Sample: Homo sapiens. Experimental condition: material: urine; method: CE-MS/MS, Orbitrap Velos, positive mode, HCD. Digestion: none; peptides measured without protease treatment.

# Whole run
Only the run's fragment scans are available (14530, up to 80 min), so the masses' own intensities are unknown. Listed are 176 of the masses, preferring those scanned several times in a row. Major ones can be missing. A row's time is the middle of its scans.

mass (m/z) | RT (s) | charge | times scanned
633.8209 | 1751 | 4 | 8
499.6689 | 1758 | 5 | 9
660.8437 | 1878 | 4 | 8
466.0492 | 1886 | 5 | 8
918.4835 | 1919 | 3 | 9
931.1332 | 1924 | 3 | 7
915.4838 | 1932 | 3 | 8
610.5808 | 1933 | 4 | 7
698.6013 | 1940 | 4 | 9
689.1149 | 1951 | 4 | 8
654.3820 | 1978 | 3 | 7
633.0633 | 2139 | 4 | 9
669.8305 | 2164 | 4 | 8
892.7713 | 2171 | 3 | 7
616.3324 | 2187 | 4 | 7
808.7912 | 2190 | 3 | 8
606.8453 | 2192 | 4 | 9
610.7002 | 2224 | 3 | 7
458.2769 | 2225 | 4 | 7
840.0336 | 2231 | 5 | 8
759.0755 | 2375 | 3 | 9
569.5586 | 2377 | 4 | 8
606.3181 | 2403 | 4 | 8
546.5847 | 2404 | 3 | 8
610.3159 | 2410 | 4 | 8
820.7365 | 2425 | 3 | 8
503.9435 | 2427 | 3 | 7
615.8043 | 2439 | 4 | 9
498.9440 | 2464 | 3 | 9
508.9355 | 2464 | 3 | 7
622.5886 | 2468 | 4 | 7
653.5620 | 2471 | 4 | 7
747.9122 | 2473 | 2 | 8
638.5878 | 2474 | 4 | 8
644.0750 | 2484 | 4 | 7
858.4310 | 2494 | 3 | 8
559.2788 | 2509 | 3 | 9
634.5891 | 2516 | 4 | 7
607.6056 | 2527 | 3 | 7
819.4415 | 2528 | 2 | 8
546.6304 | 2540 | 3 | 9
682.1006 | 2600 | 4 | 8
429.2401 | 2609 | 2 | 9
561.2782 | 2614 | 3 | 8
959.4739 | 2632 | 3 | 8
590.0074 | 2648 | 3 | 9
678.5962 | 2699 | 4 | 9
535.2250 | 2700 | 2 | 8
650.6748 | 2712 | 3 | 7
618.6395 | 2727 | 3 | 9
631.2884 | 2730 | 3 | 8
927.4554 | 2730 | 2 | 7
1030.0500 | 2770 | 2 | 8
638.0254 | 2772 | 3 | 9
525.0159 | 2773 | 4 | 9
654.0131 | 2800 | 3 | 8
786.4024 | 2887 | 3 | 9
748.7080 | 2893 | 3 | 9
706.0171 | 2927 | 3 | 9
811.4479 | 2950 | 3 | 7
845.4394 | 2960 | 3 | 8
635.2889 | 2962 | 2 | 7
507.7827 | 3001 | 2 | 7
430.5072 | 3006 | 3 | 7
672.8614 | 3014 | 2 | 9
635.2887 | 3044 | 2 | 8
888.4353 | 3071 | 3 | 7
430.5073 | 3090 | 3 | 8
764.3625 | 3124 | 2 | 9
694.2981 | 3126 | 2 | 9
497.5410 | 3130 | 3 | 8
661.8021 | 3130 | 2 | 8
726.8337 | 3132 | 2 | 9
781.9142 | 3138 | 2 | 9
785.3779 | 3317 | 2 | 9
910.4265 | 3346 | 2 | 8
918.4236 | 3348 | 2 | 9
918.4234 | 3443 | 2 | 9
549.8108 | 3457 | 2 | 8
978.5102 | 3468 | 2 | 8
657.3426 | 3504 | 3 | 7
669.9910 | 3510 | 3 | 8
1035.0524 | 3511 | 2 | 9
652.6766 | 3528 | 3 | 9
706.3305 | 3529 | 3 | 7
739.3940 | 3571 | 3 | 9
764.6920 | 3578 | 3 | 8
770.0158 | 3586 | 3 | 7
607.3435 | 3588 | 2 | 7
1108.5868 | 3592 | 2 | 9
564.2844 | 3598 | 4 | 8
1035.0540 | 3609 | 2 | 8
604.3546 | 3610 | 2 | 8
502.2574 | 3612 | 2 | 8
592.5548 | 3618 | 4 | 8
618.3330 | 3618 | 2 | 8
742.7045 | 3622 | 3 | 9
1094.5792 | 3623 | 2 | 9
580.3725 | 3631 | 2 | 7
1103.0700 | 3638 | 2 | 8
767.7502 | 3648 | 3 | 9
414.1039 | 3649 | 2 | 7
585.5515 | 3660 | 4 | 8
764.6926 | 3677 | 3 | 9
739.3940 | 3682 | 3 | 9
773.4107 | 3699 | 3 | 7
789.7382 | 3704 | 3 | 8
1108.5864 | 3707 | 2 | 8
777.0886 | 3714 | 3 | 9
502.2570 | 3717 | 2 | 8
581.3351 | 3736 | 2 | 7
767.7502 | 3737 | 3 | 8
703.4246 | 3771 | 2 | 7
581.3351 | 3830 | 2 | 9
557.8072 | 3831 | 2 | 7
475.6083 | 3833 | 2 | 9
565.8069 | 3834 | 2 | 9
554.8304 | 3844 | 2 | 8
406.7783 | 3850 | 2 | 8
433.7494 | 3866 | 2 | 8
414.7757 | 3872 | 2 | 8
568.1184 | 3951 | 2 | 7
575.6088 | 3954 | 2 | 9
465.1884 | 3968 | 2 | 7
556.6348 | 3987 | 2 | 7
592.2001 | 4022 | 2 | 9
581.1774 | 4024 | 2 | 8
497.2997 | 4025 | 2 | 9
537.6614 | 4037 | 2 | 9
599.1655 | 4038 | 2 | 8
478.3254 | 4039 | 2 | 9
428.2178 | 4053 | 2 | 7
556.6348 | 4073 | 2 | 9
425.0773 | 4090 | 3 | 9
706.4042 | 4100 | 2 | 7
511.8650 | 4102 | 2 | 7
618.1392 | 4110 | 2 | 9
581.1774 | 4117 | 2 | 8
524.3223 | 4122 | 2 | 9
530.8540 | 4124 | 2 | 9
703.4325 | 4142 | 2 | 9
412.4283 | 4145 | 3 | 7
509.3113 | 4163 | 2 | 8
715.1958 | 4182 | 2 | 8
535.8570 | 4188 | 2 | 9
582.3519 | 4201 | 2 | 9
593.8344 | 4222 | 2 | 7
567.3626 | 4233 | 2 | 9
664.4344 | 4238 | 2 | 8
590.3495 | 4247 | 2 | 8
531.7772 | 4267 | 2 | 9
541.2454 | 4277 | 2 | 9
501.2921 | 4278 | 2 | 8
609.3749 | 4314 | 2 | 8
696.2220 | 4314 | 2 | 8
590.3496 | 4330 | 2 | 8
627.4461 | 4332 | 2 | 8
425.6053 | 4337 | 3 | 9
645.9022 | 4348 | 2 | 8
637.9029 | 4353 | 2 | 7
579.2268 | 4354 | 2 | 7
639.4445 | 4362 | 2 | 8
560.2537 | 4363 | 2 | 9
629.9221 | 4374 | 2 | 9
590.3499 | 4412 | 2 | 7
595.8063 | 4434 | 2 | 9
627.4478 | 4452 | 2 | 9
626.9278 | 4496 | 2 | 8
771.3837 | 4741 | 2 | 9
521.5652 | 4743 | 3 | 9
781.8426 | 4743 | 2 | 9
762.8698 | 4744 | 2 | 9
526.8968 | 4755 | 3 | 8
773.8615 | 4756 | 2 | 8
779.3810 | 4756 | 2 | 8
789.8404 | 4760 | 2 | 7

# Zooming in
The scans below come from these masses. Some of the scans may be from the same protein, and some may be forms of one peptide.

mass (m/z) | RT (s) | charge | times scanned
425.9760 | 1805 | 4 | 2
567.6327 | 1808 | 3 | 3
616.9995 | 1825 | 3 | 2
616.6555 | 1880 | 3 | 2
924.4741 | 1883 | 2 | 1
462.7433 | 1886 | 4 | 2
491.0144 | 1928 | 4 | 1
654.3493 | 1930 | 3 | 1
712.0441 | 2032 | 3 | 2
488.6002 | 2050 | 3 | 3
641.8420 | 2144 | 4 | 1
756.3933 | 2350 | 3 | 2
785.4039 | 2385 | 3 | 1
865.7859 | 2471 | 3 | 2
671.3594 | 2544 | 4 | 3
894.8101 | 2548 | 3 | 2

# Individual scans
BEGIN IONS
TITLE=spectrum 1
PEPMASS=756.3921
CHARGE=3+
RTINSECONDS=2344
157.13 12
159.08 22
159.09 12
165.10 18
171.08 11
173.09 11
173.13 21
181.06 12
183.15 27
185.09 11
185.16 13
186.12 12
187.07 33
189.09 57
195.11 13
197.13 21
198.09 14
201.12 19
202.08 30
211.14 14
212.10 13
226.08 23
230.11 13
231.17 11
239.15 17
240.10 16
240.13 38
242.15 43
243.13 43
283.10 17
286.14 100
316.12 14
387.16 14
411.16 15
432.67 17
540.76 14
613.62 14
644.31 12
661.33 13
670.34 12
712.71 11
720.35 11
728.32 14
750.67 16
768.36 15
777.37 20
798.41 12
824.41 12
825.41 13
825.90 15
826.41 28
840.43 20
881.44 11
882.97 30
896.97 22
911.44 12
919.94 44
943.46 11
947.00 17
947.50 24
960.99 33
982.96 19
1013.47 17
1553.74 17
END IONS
What each peak is: 202.08 (b2) | 242.15 (y2-H2O) | 243.13 (y2-NH3) | 316.12 (b3) | 387.16 (b4) | 540.76 (b10 2+) | 644.31 (b6) | 661.33 (b12 2+) | 824.41 (b15-H2O 2+) | 881.44 (b16-NH3 2+) | 943.46 (b9)
Plausible peptides:
  SNNAKEAVEHLQKSELTQQL - high, 90%
From: Apolipoprotein A-IV (APOA4, P06727)

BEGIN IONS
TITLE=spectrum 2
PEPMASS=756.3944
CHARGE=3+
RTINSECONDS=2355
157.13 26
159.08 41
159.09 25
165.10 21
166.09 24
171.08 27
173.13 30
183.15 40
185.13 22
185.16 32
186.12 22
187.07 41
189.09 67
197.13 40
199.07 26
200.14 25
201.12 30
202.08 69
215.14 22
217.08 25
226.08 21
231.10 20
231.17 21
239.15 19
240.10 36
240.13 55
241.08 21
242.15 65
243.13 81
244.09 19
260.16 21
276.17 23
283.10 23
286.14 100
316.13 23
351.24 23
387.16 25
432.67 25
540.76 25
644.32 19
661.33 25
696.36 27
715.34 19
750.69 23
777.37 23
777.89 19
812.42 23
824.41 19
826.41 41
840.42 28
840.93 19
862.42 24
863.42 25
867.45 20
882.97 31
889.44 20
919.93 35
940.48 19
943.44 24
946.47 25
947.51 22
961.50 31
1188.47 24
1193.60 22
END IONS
Same precursor as scan 1 and at about the same time. Shared peaks include that scan's b2, b3, b4, b9, b10 2+ and b12 2+.
What each peak is: 202.08 (b2) | 242.15 (y2-H2O) | 243.13 (y2-NH3) | 260.16 (y2) | 316.13 (b3) | 387.16 (b4) | 540.76 (b10 2+) | 661.33 (b12 2+) | 715.34 (b7) | 824.41 (b15-H2O 2+) | 940.48 (b17 2+) | 943.44 (b9) | 1193.60 (b11)
Plausible peptides:
  SNNAKEAVEHLQKSELTQQL - very high, 99%
From: Apolipoprotein A-IV (APOA4, P06727)

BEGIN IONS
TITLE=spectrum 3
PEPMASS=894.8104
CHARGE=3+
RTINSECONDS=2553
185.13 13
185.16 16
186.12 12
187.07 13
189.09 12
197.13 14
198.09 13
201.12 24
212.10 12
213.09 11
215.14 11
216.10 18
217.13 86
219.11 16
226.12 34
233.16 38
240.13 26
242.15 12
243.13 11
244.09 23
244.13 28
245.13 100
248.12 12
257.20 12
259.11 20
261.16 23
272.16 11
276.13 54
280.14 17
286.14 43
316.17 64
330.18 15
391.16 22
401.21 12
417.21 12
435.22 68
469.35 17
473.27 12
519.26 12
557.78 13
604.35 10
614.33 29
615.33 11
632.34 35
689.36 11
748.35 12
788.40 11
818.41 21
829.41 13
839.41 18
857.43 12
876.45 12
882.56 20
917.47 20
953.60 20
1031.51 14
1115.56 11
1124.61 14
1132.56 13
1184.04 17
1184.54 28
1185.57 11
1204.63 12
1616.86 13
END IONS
What each peak is: 244.09 (internal AGD) | 259.11 (b2-NH3) | 276.13 (b2) | 286.14 (internal GEV) | 316.17 (internal PFA) | 391.16 (b3) | 417.21 (y4-H2O) | 435.22 (y4) | 469.35 (internal KKLV) | 519.26 (b4) | 557.78 (b10-H2O 2+) | 604.35 (a5) | 614.33 (b5-H2O) | 632.34 (b5) | 689.36 (b6) | 818.41 (b7) | 917.47 (b8) | 1031.51 (b9) | 1124.61 (b20 2+) | 1132.56 (b10)
Plausible peptides:
  FQDKLGEVNTYAGDLQKKLVPFAT - high, 90%
From: Apolipoprotein A-IV (APOA4, P06727)

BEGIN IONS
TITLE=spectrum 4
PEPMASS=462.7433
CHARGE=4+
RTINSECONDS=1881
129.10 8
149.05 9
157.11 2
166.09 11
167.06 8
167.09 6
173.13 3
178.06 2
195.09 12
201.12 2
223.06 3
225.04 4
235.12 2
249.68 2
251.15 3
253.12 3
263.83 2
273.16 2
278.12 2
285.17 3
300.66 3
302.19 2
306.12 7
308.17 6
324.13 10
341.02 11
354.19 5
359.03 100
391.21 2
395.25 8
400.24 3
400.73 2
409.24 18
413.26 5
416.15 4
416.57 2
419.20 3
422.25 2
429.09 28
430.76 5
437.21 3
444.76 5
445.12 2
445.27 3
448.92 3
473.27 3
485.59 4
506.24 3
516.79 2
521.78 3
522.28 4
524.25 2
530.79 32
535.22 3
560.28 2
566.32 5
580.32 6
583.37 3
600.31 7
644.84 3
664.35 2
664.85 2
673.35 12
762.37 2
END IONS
What each peak is: 166.09 (y1) | 253.12 (y2) | 273.16 (b7 3+) | 285.17 (b2) | 306.12 (internal EGH-H2O) | 308.17 (internal GHL) | 324.13 (internal EGH) | 354.19 (b10 3+) | 395.25 (b3-H2O) | 400.24 (b7-H2O 2+) | 400.73 (b7-NH3 2+) | 409.24 (b7 2+) | 413.26 (b3) | 437.21 (internal EGHL) | 444.76 (b8 2+) | 473.27 (b9 2+) | 521.78 (b10-H2O 2+) | 522.28 (b10-NH3 2+) | 530.79 (b10 2+) | 560.28 (y5) | 580.32 (b11 2+) | 583.37 (b5) | 644.84 (b12 2+) | 664.35 (b13-H2O 2+) | 664.85 (b13-NH3 2+) | 673.35 (b13 2+)
Plausible peptides:
  RQKLGPHAGDVEGHLSF - very high, 99%
From: Apolipoprotein A-IV (APOA4, P06727)

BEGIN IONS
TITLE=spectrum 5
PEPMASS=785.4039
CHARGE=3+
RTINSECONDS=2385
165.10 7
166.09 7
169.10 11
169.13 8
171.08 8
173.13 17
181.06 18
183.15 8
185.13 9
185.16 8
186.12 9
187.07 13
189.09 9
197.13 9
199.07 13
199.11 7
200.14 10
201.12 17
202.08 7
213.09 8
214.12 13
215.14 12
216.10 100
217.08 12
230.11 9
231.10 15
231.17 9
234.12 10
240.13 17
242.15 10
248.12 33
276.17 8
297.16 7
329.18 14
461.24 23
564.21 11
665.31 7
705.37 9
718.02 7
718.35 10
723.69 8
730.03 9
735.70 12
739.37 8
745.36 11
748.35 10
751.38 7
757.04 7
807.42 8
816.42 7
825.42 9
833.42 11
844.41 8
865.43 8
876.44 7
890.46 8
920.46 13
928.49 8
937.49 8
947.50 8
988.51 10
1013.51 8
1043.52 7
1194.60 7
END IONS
What each peak is: 199.07 (b2-NH3) | 216.10 (b2) | 230.11 (y2-H2O) | 231.10 (y2-NH3) | 248.12 (y2) | 329.18 (b3) | 705.37 (y6) | 816.42 (y7-NH3) | 825.42 (b15 2+) | 988.51 (b18-H2O 2+) | 1013.51 (y18 2+) | 1043.52 (b10) | 1194.60 (y10-H2O)
Plausible peptides:
  SQLSNNAKEAVEHLQKSELTQ - high, 90%
From: Apolipoprotein A-IV (APOA4, P06727)

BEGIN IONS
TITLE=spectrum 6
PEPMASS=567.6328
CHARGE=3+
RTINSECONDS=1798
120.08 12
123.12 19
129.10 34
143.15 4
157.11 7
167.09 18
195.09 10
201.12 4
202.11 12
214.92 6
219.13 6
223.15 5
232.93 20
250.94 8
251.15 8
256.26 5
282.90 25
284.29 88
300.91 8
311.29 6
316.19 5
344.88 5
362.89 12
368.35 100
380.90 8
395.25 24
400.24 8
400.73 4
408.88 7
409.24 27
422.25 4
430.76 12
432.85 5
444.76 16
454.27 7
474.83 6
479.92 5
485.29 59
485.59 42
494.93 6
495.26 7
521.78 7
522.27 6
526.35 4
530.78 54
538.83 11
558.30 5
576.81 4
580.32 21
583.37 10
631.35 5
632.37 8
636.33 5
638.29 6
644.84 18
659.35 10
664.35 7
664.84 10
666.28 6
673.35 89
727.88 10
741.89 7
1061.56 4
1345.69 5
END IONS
Against scan 4, this peptide measures about 147.07 Da lighter. Shared peaks include that scan's b5, b7 2+, b8 2+, b10 2+, b11 2+, b12 2+ and b13 2+.
What each peak is: 201.12 (y2-H2O) | 219.13 (y2) | 400.24 (b7-H2O 2+) | 409.24 (b7 2+) | 444.76 (b8 2+) | 521.78 (b10-H2O 2+) | 522.27 (b10-NH3 2+) | 526.35 (b4) | 530.78 (b10 2+) | 580.32 (b11 2+) | 583.37 (b5) | 644.84 (b12 2+) | 664.35 (b13-H2O 2+) | 664.84 (b13-NH3 2+) | 673.35 (b13 2+) | 741.89 (b14 2+) | 1345.69 (b13)
Plausible peptides:
  RQKLGPHAGDVEGHLS - very high, 99%
From: Apolipoprotein A-IV (APOA4, P06727)

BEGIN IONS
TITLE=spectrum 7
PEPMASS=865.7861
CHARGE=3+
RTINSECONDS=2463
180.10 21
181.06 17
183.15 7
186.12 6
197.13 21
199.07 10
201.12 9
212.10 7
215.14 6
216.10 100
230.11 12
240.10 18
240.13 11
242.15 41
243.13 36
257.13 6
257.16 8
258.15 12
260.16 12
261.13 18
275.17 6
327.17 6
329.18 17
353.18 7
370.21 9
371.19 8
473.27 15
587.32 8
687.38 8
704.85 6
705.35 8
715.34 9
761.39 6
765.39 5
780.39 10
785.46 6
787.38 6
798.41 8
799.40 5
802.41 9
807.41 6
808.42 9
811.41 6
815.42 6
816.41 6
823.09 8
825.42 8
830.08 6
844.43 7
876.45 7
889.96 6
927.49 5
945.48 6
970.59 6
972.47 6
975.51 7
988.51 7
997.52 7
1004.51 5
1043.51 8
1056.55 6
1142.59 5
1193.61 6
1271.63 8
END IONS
Relative to scan 5, the neutral mass is about 241.15 Da heavier. Shared peaks include that scan's b2, b3, b10 and b15 2+.
What each peak is: 199.07 (b2-NH3) | 216.10 (b2) | 242.15 (y2-H2O) | 243.13 (y2-NH3) | 260.16 (y2) | 329.18 (b3) | 370.21 (y3-H2O) | 371.19 (y3-NH3) | 704.85 (b13 2+) | 705.35 (b13 2+ isotope) | 715.34 (b7) | 761.39 (b14 2+) | 816.41 (b15-H2O 2+) | 825.42 (b15 2+) | 972.47 (b9) | 1043.51 (b10) | 1142.59 (b11) | 1271.63 (b12)
Plausible peptides:
  SQLSNNAKEAVEHLQKSELTQQL - very high, 99%
From: Apolipoprotein A-IV (APOA4, P06727)

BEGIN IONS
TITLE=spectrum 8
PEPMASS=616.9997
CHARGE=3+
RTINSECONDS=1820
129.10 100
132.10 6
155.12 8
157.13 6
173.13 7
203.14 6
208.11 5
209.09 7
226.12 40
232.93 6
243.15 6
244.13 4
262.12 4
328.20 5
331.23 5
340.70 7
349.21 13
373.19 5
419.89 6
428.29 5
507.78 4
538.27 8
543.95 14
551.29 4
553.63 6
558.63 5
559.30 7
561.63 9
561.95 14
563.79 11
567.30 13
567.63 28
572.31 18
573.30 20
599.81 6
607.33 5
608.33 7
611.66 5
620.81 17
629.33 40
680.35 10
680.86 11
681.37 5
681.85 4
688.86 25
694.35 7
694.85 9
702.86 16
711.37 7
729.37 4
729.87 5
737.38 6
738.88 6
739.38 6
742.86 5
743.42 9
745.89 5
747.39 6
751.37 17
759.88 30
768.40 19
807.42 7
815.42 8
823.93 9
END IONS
What each peak is: 132.10 (y1) | 203.14 (y2) | 331.23 (y3) | 340.70 (b5-NH3 2+) | 349.21 (b5 2+) | 507.78 (b8 2+) | 563.79 (b9-NH3 2+) | 572.31 (b9 2+) | 620.81 (b10-NH3 2+) | 629.33 (b10 2+) | 694.35 (b11-NH3 2+) | 694.85 (b11-NH3 2+ isotope) | 702.86 (b11 2+) | 751.37 (b12-NH3 2+) | 759.88 (b12 2+) | 815.42 (b13-NH3 2+) | 823.93 (b13 2+)
Plausible peptides:
  RRRVEPYGENFNKAL - very high, 99%
From: Apolipoprotein A-IV (APOA4, P06727)

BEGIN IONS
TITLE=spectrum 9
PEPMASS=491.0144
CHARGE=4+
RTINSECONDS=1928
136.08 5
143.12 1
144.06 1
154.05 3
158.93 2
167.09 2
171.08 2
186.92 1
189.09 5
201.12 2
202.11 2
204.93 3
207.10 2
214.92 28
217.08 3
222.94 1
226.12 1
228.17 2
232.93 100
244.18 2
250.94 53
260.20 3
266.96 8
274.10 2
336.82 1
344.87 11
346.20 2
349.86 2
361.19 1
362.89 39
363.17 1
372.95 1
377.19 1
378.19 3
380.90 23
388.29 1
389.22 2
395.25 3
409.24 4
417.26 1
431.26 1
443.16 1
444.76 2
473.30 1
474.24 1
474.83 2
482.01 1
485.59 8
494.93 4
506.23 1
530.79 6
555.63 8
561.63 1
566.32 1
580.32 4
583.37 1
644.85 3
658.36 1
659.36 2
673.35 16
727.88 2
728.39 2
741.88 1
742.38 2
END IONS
Compared with scan 4, the neutral mass is about 113.08 Da heavier. Recurring here: that scan's b5, b7 2+, b8 2+, b10 2+, b11 2+, b12 2+ and b13 2+.
What each peak is: 395.25 (b3-H2O) | 409.24 (b7 2+) | 444.76 (b8 2+) | 494.93 (b14 3+) | 530.79 (b10 2+) | 561.63 (b16 3+) | 580.32 (b11 2+) | 583.37 (b5) | 644.85 (b12 2+) | 673.35 (b13 2+) | 741.88 (b14 2+) | 742.38 (b14 2+ isotope)
Plausible peptides:
  RQKLGPHAGDVEGHLSFL - high, 90%
From: Apolipoprotein A-IV (APOA4, P06727)

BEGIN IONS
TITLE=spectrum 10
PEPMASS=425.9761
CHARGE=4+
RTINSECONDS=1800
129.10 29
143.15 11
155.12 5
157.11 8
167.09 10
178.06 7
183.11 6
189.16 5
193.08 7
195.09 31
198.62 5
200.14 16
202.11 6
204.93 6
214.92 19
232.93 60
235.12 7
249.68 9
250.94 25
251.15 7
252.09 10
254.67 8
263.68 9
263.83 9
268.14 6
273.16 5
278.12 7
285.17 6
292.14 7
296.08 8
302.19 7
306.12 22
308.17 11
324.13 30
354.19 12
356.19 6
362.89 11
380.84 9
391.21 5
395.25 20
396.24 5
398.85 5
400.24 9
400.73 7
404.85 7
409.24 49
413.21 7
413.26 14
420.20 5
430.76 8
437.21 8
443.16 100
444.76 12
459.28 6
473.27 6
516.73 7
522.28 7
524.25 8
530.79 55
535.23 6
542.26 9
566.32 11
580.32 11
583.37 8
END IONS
The same neutral mass as scan 6, at another charge and at about the same time. The peaks in common include scan 6's b5, b7 2+, b8 2+, b10 2+ and b11 2+.
What each peak is: 198.62 (b3-NH3 2+) | 254.67 (b4-H2O 2+) | 263.68 (b4 2+) | 268.14 (b2-NH3) | 273.16 (b7 3+) | 285.17 (b2) | 292.14 (internal GPH) | 306.12 (internal EGH-H2O) | 308.17 (internal GHL) | 324.13 (internal EGH) | 354.19 (b10 3+) | 356.19 (y3) | 395.25 (b3-H2O) | 396.24 (b3-NH3) | 400.24 (b7-H2O 2+) | 400.73 (b7-NH3 2+) | 409.24 (b7 2+) | 413.21 (y4) | 413.26 (b3) | 437.21 (internal EGHL) | 444.76 (b8 2+) | 473.27 (b9 2+) | 522.28 (b10-NH3 2+) | 524.25 (y5-H2O) | 530.79 (b10 2+) | 542.26 (y5) | 580.32 (b11 2+) | 583.37 (b5)
Plausible peptides:
  RQKLGPHAGDVEGHLS - very high, 99%
From: Apolipoprotein A-IV (APOA4, P06727)

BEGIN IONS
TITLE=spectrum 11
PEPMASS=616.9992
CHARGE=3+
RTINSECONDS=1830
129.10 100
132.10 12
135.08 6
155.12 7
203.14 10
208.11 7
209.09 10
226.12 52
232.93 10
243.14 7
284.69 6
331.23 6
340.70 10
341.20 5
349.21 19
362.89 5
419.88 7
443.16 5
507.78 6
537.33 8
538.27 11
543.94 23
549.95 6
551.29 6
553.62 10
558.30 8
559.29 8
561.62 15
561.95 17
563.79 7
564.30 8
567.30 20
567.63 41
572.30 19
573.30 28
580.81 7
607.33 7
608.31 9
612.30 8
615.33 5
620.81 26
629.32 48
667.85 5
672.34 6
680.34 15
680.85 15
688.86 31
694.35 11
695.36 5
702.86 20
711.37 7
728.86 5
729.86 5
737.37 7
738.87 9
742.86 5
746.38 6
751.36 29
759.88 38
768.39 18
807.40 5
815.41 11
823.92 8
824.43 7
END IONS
Same precursor as scan 8 and at about the same time. Shared peaks include scan 8's b9 2+, b10 2+, b11 2+, b12 2+, b13 2+, y1, y2 and y3.
What each peak is: 132.10 (y1) | 203.14 (y2) | 284.69 (b4 2+) | 331.23 (y3) | 340.70 (b5-NH3 2+) | 349.21 (b5 2+) | 507.78 (b8 2+) | 563.79 (b9-NH3 2+) | 572.30 (b9 2+) | 620.81 (b10-NH3 2+) | 629.32 (b10 2+) | 694.35 (b11-NH3 2+) | 702.86 (b11 2+) | 751.36 (b12-NH3 2+) | 759.88 (b12 2+) | 815.41 (b13-NH3 2+) | 823.92 (b13 2+)
Plausible peptides:
  RRRVEPYGENFNKAL - very high, 99%
From: Apolipoprotein A-IV (APOA4, P06727)

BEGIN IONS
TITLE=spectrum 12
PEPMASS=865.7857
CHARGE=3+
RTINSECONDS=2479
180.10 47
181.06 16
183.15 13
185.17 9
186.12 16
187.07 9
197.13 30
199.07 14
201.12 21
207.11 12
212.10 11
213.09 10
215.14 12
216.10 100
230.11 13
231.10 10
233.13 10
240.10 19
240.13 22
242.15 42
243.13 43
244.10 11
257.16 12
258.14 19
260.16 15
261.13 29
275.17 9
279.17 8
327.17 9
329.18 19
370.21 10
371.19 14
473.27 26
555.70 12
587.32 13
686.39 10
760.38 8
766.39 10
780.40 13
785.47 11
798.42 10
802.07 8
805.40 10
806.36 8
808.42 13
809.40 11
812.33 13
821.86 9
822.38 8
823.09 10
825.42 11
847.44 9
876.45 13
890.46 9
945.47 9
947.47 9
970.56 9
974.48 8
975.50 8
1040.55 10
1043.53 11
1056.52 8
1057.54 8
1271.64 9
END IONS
The same precursor as scan 7 and at about the same time. The peaks in common include that scan's b2, b3, b10, b12, b15 2+ and y2.
What each peak is: 199.07 (b2-NH3) | 216.10 (b2) | 242.15 (y2-H2O) | 243.13 (y2-NH3) | 260.16 (y2) | 329.18 (b3) | 370.21 (y3-H2O) | 371.19 (y3-NH3) | 825.42 (b15 2+) | 1043.53 (b10) | 1057.54 (y9-NH3) | 1271.64 (b12)
Plausible peptides:
  SQLSNNAKEAVEHLQKSELTQQL - high, 90%
From: Apolipoprotein A-IV (APOA4, P06727)

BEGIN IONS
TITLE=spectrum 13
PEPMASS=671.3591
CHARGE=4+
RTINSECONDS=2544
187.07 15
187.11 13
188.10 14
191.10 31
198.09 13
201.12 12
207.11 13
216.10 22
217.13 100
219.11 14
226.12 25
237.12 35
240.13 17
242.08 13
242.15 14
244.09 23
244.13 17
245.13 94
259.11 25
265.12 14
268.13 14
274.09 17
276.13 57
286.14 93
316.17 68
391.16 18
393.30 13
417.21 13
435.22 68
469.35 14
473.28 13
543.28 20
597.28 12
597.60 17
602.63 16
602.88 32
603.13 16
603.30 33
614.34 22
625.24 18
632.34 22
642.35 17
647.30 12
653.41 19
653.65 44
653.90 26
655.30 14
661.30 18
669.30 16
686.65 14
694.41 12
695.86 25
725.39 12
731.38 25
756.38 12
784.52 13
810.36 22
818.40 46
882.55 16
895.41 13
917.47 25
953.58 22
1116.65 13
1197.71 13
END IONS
The same neutral mass as scan 3, in a different charge state and at about the same time. Shared peaks include that scan's b2, b3, b5, b7, b8 and y4.
What each peak is: 191.10 (y2) | 244.09 (internal AGD) | 259.11 (b2-NH3) | 268.13 (internal GEV-H2O) | 276.13 (b2) | 286.14 (internal GEV) | 316.17 (internal PFA) | 391.16 (b3) | 417.21 (y4-H2O) | 435.22 (y4) | 469.35 (internal KKLV) | 614.34 (b5-H2O) | 632.34 (b5) | 818.40 (b7) | 917.47 (b8)
Plausible peptides:
  FQDKLGEVNTYAGDLQKKLVPFAT - high, 90%
From: Apolipoprotein A-IV (APOA4, P06727)

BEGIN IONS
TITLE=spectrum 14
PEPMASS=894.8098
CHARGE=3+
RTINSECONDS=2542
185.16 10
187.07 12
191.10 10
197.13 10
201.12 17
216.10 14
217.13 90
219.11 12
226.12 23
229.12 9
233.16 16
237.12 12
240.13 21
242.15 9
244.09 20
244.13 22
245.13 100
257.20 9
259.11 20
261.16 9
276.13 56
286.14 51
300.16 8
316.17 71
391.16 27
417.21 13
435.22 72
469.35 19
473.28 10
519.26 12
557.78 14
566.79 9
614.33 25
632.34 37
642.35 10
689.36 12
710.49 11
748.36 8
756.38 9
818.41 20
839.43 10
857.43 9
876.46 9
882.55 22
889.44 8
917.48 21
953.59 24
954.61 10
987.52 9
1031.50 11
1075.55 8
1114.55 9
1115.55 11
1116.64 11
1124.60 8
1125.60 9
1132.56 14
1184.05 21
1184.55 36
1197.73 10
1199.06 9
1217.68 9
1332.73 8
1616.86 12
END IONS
Same neutral mass as scan 13, in a different charge state and at about the same time. The peaks in common include that scan's b2, b3, b5, b7, b8, y2 and y4.
What each peak is: 191.10 (y2) | 244.09 (internal AGD) | 259.11 (b2-NH3) | 276.13 (b2) | 286.14 (internal GEV) | 300.16 (internal LGE) | 316.17 (internal PFA) | 391.16 (b3) | 417.21 (y4-H2O) | 435.22 (y4) | 469.35 (internal KKLV) | 519.26 (b4) | 557.78 (b10-H2O 2+) | 566.79 (b10 2+) | 614.33 (b5-H2O) | 632.34 (b5) | 689.36 (b6) | 818.41 (b7) | 917.48 (b8) | 1031.50 (b9) | 1114.55 (b10-H2O) | 1115.55 (b10-NH3) | 1124.60 (b20 2+) | 1132.56 (b10)
Plausible peptides:
  FQDKLGEVNTYAGDLQKKLVPFAT - high, 90%
From: Apolipoprotein A-IV (APOA4, P06727)

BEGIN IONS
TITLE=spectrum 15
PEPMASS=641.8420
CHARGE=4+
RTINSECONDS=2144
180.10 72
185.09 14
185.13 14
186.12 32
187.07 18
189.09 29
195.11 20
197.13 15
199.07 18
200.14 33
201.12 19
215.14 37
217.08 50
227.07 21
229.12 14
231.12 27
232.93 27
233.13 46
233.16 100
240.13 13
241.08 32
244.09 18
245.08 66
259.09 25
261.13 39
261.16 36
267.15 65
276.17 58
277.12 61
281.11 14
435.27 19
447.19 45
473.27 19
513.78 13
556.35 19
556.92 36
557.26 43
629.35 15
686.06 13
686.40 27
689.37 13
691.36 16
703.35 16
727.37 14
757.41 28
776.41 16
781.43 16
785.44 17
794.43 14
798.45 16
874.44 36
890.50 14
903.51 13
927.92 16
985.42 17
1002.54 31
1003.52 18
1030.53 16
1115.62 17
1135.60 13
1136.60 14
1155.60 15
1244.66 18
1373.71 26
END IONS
What each peak is: 200.14 (b2) | 277.12 (y2-H2O) | 513.78 (b9 2+) | 556.35 (b5) | 757.41 (b20 3+) | 781.43 (b7-NH3) | 798.45 (b7) | 903.51 (b16-H2O 2+) | 1155.60 (b10)
Plausible peptides:
  KAKIDQNVEELKGRLTPYADEF - high, 90%
From: Apolipoprotein A-IV (APOA4, P06727)

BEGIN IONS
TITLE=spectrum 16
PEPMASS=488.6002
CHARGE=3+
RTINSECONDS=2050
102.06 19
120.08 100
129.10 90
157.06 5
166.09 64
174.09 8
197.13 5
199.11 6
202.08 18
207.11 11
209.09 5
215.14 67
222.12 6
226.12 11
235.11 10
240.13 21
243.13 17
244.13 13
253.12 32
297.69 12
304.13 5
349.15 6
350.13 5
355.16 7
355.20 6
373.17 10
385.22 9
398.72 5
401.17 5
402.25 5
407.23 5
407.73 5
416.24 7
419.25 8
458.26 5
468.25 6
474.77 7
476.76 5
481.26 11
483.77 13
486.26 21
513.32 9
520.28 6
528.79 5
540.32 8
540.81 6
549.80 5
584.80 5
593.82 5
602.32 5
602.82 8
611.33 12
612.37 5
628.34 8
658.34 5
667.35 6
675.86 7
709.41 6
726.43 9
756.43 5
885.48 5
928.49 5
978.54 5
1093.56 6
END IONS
What each peak is: 102.06 (imm E) | 120.08 (imm F) | 166.09 (y1) | 174.09 (internal NS-CO) | 202.08 (internal NS) | 215.14 (a2) | 235.11 (y2-H2O) | 243.13 (b2) | 244.13 (internal KD) | 253.12 (y2) | 349.15 (y3-H2O) | 350.13 (y3-NH3) | 355.16 (internal EKD-H2O) | 373.17 (internal EKD) | 385.22 (internal DLR) | 468.25 (b4-H2O) | 481.26 (y8-NH3 2+) | 486.26 (b4) | 513.32 (internal KDLR) | 540.32 (b9-H2O 2+) | 540.81 (b9-NH3 2+) | 602.82 (y10-NH3 2+) | 611.33 (y10 2+) | 667.35 (y11-NH3 2+) | 675.86 (y11 2+) | 978.54 (y8) | 1093.56 (y9)
Plausible peptides:
  LEKDLRDKVNSF - very high, 99%
From: Apolipoprotein A-IV (APOA4, P06727)

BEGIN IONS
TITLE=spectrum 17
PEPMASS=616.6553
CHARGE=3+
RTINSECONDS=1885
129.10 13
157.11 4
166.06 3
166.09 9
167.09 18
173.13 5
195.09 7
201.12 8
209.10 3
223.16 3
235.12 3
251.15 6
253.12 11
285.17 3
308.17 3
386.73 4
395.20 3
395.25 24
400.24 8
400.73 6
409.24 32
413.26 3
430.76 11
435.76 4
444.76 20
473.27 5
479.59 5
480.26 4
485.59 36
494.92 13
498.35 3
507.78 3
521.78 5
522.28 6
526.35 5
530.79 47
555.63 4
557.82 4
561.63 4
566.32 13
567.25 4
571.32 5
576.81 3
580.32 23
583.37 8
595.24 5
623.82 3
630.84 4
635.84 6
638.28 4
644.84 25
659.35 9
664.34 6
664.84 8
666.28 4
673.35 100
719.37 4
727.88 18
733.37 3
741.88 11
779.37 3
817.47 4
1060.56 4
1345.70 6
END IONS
Same neutral mass as scan 4, in a different charge state and at about the same time. Shared peaks include scan 4's b8 2+, b9 2+, b10 2+, b11 2+, b12 2+, b13 2+, y1 and y2.
What each peak is: 166.09 (y1) | 167.09 (internal GH-CO) | 173.13 (internal LS-CO) | 195.09 (internal GH) | 201.12 (internal LS) | 209.10 (internal HA) | 223.16 (internal HL-CO) | 235.12 (internal PH) | 251.15 (internal HL) | 253.12 (y2) | 285.17 (b2) | 308.17 (internal GHL) | 395.20 (internal GHLS) | 400.24 (b7-H2O 2+) | 400.73 (b7-NH3 2+) | 409.24 (b7 2+) | 413.26 (b3) | 435.76 (b8-H2O 2+) | 444.76 (b8 2+) | 473.27 (b9 2+) | 498.35 (a4) | 521.78 (b10-H2O 2+) | 522.28 (b10-NH3 2+) | 526.35 (b4) | 530.79 (b10 2+) | 571.32 (b11-H2O 2+) | 580.32 (b11 2+) | 583.37 (b5) | 635.84 (b12-H2O 2+) | 644.84 (b12 2+) | 664.34 (b13-H2O 2+) | 664.84 (b13-NH3 2+) | 673.35 (b13 2+) | 733.37 (b14-NH3 2+) | 741.88 (b14 2+) | 817.47 (b7) | 1060.56 (b10) | 1345.70 (b13)
Plausible peptides:
  RQKLGPHAGDVEGHLSF - very high, 99%
From: Apolipoprotein A-IV (APOA4, P06727)

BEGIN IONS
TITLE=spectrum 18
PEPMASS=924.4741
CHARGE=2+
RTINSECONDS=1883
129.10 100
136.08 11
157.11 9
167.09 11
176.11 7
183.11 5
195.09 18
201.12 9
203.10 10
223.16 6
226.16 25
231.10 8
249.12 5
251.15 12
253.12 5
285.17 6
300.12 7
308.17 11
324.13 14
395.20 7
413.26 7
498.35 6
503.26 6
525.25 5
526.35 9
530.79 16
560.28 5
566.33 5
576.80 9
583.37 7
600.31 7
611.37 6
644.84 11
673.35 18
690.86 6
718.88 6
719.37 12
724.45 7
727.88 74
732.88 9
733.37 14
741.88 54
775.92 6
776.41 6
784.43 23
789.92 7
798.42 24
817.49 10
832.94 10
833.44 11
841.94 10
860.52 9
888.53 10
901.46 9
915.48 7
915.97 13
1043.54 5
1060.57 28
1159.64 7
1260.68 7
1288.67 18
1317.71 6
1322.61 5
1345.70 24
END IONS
The same neutral mass as scan 17, in a different charge state and at about the same time. Shared peaks include that scan's b7, b10, b10 2+, b12 2+, b13, b13 2+, b14 2+ and y2.
What each peak is: 167.09 (internal GH-CO) | 183.11 (internal LS-H2O) | 195.09 (internal GH) | 201.12 (internal LS) | 223.16 (internal HL-CO) | 251.15 (internal HL) | 253.12 (y2) | 285.17 (b2) | 308.17 (internal GHL) | 324.13 (internal EGH) | 395.20 (internal GHLS) | 413.26 (b3) | 498.35 (a4) | 503.26 (y4) | 526.35 (b4) | 530.79 (b10 2+) | 560.28 (y5) | 583.37 (b5) | 644.84 (b12 2+) | 673.35 (b13 2+) | 732.88 (b14-H2O 2+) | 733.37 (b14-NH3 2+) | 741.88 (b14 2+) | 789.92 (b15-NH3 2+) | 798.42 (b15 2+) | 817.49 (b7) | 832.94 (b16-H2O 2+) | 833.44 (b16-NH3 2+) | 841.94 (b16 2+) | 860.52 (a8) | 888.53 (b8) | 915.48 (parent-H2O 2+) | 915.97 (parent-NH3 2+) | 1043.54 (b10-NH3) | 1060.57 (b10) | 1159.64 (b11) | 1260.68 (a12) | 1288.67 (b12) | 1317.71 (a13) | 1322.61 (y13) | 1345.70 (b13)
Plausible peptides:
  RQKLGPHAGDVEGHLSF - high, 90%
From: Apolipoprotein A-IV (APOA4, P06727)

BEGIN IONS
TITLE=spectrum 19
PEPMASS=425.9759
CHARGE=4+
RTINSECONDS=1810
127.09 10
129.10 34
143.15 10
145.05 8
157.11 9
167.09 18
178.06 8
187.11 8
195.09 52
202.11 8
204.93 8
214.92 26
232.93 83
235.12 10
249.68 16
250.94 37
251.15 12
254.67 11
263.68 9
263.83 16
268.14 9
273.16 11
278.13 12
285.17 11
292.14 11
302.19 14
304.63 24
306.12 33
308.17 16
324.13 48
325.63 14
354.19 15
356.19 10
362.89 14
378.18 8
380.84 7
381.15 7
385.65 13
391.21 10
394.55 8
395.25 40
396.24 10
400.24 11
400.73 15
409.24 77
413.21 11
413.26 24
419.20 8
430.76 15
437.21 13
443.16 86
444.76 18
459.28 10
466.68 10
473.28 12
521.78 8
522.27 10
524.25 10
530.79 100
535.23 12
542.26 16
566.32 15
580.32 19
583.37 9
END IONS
Same precursor as scan 10 and at about the same time. The peaks in common include that scan's b8 2+, b9 2+, b10 2+, b10 3+, b11 2+, y3, y4 and y5.
What each peak is: 254.67 (b4-H2O 2+) | 263.68 (b4 2+) | 268.14 (b2-NH3) | 273.16 (b7 3+) | 285.17 (b2) | 292.14 (internal GPH) | 306.12 (internal EGH-H2O) | 308.17 (internal GHL) | 324.13 (internal EGH) | 354.19 (b10 3+) | 356.19 (y3) | 381.15 (internal HAGD) | 395.25 (b3-H2O) | 396.24 (b3-NH3) | 400.24 (b7-H2O 2+) | 400.73 (b7-NH3 2+) | 409.24 (b7 2+) | 413.21 (y4) | 413.26 (b3) | 437.21 (internal EGHL) | 444.76 (b8 2+) | 473.28 (b9 2+) | 521.78 (b10-H2O 2+) | 522.27 (b10-NH3 2+) | 524.25 (y5-H2O) | 530.79 (b10 2+) | 542.26 (y5) | 580.32 (b11 2+) | 583.37 (b5)
Plausible peptides:
  RQKLGPHAGDVEGHLS - very high, 99%
From: Apolipoprotein A-IV (APOA4, P06727)

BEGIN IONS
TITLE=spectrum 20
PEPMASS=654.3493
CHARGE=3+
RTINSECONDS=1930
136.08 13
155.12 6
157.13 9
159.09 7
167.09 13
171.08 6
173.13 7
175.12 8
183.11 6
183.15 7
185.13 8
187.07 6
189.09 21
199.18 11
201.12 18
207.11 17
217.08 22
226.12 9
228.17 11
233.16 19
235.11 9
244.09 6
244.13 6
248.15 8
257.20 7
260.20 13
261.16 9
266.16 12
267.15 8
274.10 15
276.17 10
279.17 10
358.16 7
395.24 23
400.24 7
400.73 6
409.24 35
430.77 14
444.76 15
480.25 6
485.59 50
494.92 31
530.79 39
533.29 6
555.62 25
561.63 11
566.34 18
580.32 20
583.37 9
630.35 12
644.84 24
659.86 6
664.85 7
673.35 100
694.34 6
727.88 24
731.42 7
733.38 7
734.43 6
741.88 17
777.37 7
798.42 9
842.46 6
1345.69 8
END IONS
Same neutral mass as scan 9, at another charge and at about the same time. Shared peaks include that scan's b7 2+, b8 2+, b10 2+, b11 2+, b12 2+, b13 2+ and b14 2+.
What each peak is: 244.09 (internal AGD) | 261.16 (y2-H2O) | 279.17 (y2) | 400.24 (b7-H2O 2+) | 400.73 (b7-NH3 2+) | 409.24 (b7 2+) | 444.76 (b8 2+) | 530.79 (b10 2+) | 566.34 (b5-NH3) | 580.32 (b11 2+) | 644.84 (b12 2+) | 673.35 (b13 2+) | 741.88 (b14 2+) | 798.42 (b15 2+) | 1345.69 (b13)
Plausible peptides:
  RQKLGPHAGDVEGHLSFL - very high, 99%
From: Apolipoprotein A-IV (APOA4, P06727)

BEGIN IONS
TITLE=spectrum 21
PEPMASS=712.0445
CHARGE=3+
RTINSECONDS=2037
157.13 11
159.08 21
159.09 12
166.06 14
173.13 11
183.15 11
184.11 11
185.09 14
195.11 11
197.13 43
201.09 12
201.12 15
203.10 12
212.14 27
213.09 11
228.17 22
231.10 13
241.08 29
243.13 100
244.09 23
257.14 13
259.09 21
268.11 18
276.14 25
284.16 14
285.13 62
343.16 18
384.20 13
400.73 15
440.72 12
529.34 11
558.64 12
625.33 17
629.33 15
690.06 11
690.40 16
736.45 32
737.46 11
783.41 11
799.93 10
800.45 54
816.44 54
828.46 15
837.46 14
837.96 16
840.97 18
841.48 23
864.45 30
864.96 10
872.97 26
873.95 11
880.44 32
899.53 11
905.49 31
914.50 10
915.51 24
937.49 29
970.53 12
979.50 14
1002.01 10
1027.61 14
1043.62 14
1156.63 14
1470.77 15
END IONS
What each peak is: 212.14 (b2-CH4SO) | 243.13 (y2-H2O) | 276.14 (b2) | 799.93 (y15-H2O 2+) | 828.46 (b15-H2O 2+) | 837.46 (b15 2+) | 837.96 (b15 2+ isotope) | 872.97 (b16 2+) | 937.49 (b17 2+) | 1002.01 (b18 2+) | 1156.63 (y11-H2O)
Plausible peptides:
  M[Oxidation]KKNAEELKARISASAEEL - high, 90%
From: Apolipoprotein A-IV (APOA4, P06727)

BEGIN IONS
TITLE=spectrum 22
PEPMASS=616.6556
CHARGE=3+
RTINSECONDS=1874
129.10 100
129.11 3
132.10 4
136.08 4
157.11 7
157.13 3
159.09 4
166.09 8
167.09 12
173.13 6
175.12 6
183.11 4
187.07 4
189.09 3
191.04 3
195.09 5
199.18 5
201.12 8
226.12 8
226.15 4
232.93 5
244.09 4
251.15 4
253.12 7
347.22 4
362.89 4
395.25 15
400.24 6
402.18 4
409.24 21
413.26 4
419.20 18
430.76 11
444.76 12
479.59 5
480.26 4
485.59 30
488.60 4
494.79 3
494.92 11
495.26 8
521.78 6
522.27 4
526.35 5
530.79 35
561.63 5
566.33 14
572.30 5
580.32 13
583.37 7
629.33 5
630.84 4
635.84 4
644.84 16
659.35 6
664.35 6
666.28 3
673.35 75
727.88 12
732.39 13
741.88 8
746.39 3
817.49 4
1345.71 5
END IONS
Same neutral mass as scan 4, at another charge and at about the same time. The peaks in common include scan 4's b7 2+, b8 2+, b10 2+, b11 2+, b12 2+, b13 2+, y1 and y2.
What each peak is: 129.11 (a1) | 166.09 (y1) | 167.09 (internal GH-CO) | 173.13 (internal LS-CO) | 183.11 (internal LS-H2O) | 187.07 (internal EG) | 195.09 (internal GH) | 201.12 (internal LS) | 244.09 (internal AGD) | 251.15 (internal HL) | 253.12 (y2) | 395.25 (b3-H2O) | 400.24 (b7-H2O 2+) | 409.24 (b7 2+) | 413.26 (b3) | 444.76 (b8 2+) | 521.78 (b10-H2O 2+) | 522.27 (b10-NH3 2+) | 526.35 (b4) | 530.79 (b10 2+) | 580.32 (b11 2+) | 583.37 (b5) | 635.84 (b12-H2O 2+) | 644.84 (b12 2+) | 664.35 (b13-H2O 2+) | 673.35 (b13 2+) | 741.88 (b14 2+) | 817.49 (b7) | 1345.71 (b13)
Plausible peptides:
  RQKLGPHAGDVEGHLSF - very high, 99%
From: Apolipoprotein A-IV (APOA4, P06727)

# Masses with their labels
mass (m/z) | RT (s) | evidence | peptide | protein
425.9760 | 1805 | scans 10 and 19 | RQKLGPHAGDVEGHLS | APOA4
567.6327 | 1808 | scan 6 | RQKLGPHAGDVEGHLS | APOA4
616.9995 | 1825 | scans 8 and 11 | RRRVEPYGENFNKAL | APOA4
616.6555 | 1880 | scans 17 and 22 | RQKLGPHAGDVEGHLSF | APOA4
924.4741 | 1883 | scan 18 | RQKLGPHAGDVEGHLSF | APOA4
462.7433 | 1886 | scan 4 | RQKLGPHAGDVEGHLSF | APOA4
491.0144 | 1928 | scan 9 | RQKLGPHAGDVEGHLSFL | APOA4
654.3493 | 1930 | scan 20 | RQKLGPHAGDVEGHLSFL | APOA4
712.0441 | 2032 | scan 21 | M[Oxidation]KKNAEELKARISASAEEL | APOA4
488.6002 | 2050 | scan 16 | LEKDLRDKVNSF | APOA4
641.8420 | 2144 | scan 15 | KAKIDQNVEELKGRLTPYADEF | APOA4
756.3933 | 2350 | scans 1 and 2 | SNNAKEAVEHLQKSELTQQL | APOA4
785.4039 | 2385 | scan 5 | SQLSNNAKEAVEHLQKSELTQ | APOA4
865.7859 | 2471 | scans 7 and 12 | SQLSNNAKEAVEHLQKSELTQQL | APOA4
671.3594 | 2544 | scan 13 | FQDKLGEVNTYAGDLQKKLVPFAT | APOA4
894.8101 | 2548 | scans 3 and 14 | FQDKLGEVNTYAGDLQKKLVPFAT | APOA4

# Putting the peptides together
- Scans 1, 2, 3, 4, 5, 6, 7, 8, 9, 10, 11, 12, 13, 14, 15, 16, 17, 18, 19, 20, 21 and 22: 11 peptides of Apolipoprotein A-IV (APOA4, P06727). These scans cover residues 36-58, 62-85, 187-208, 245-263, 304-318 and 326-354 of its 396 residues.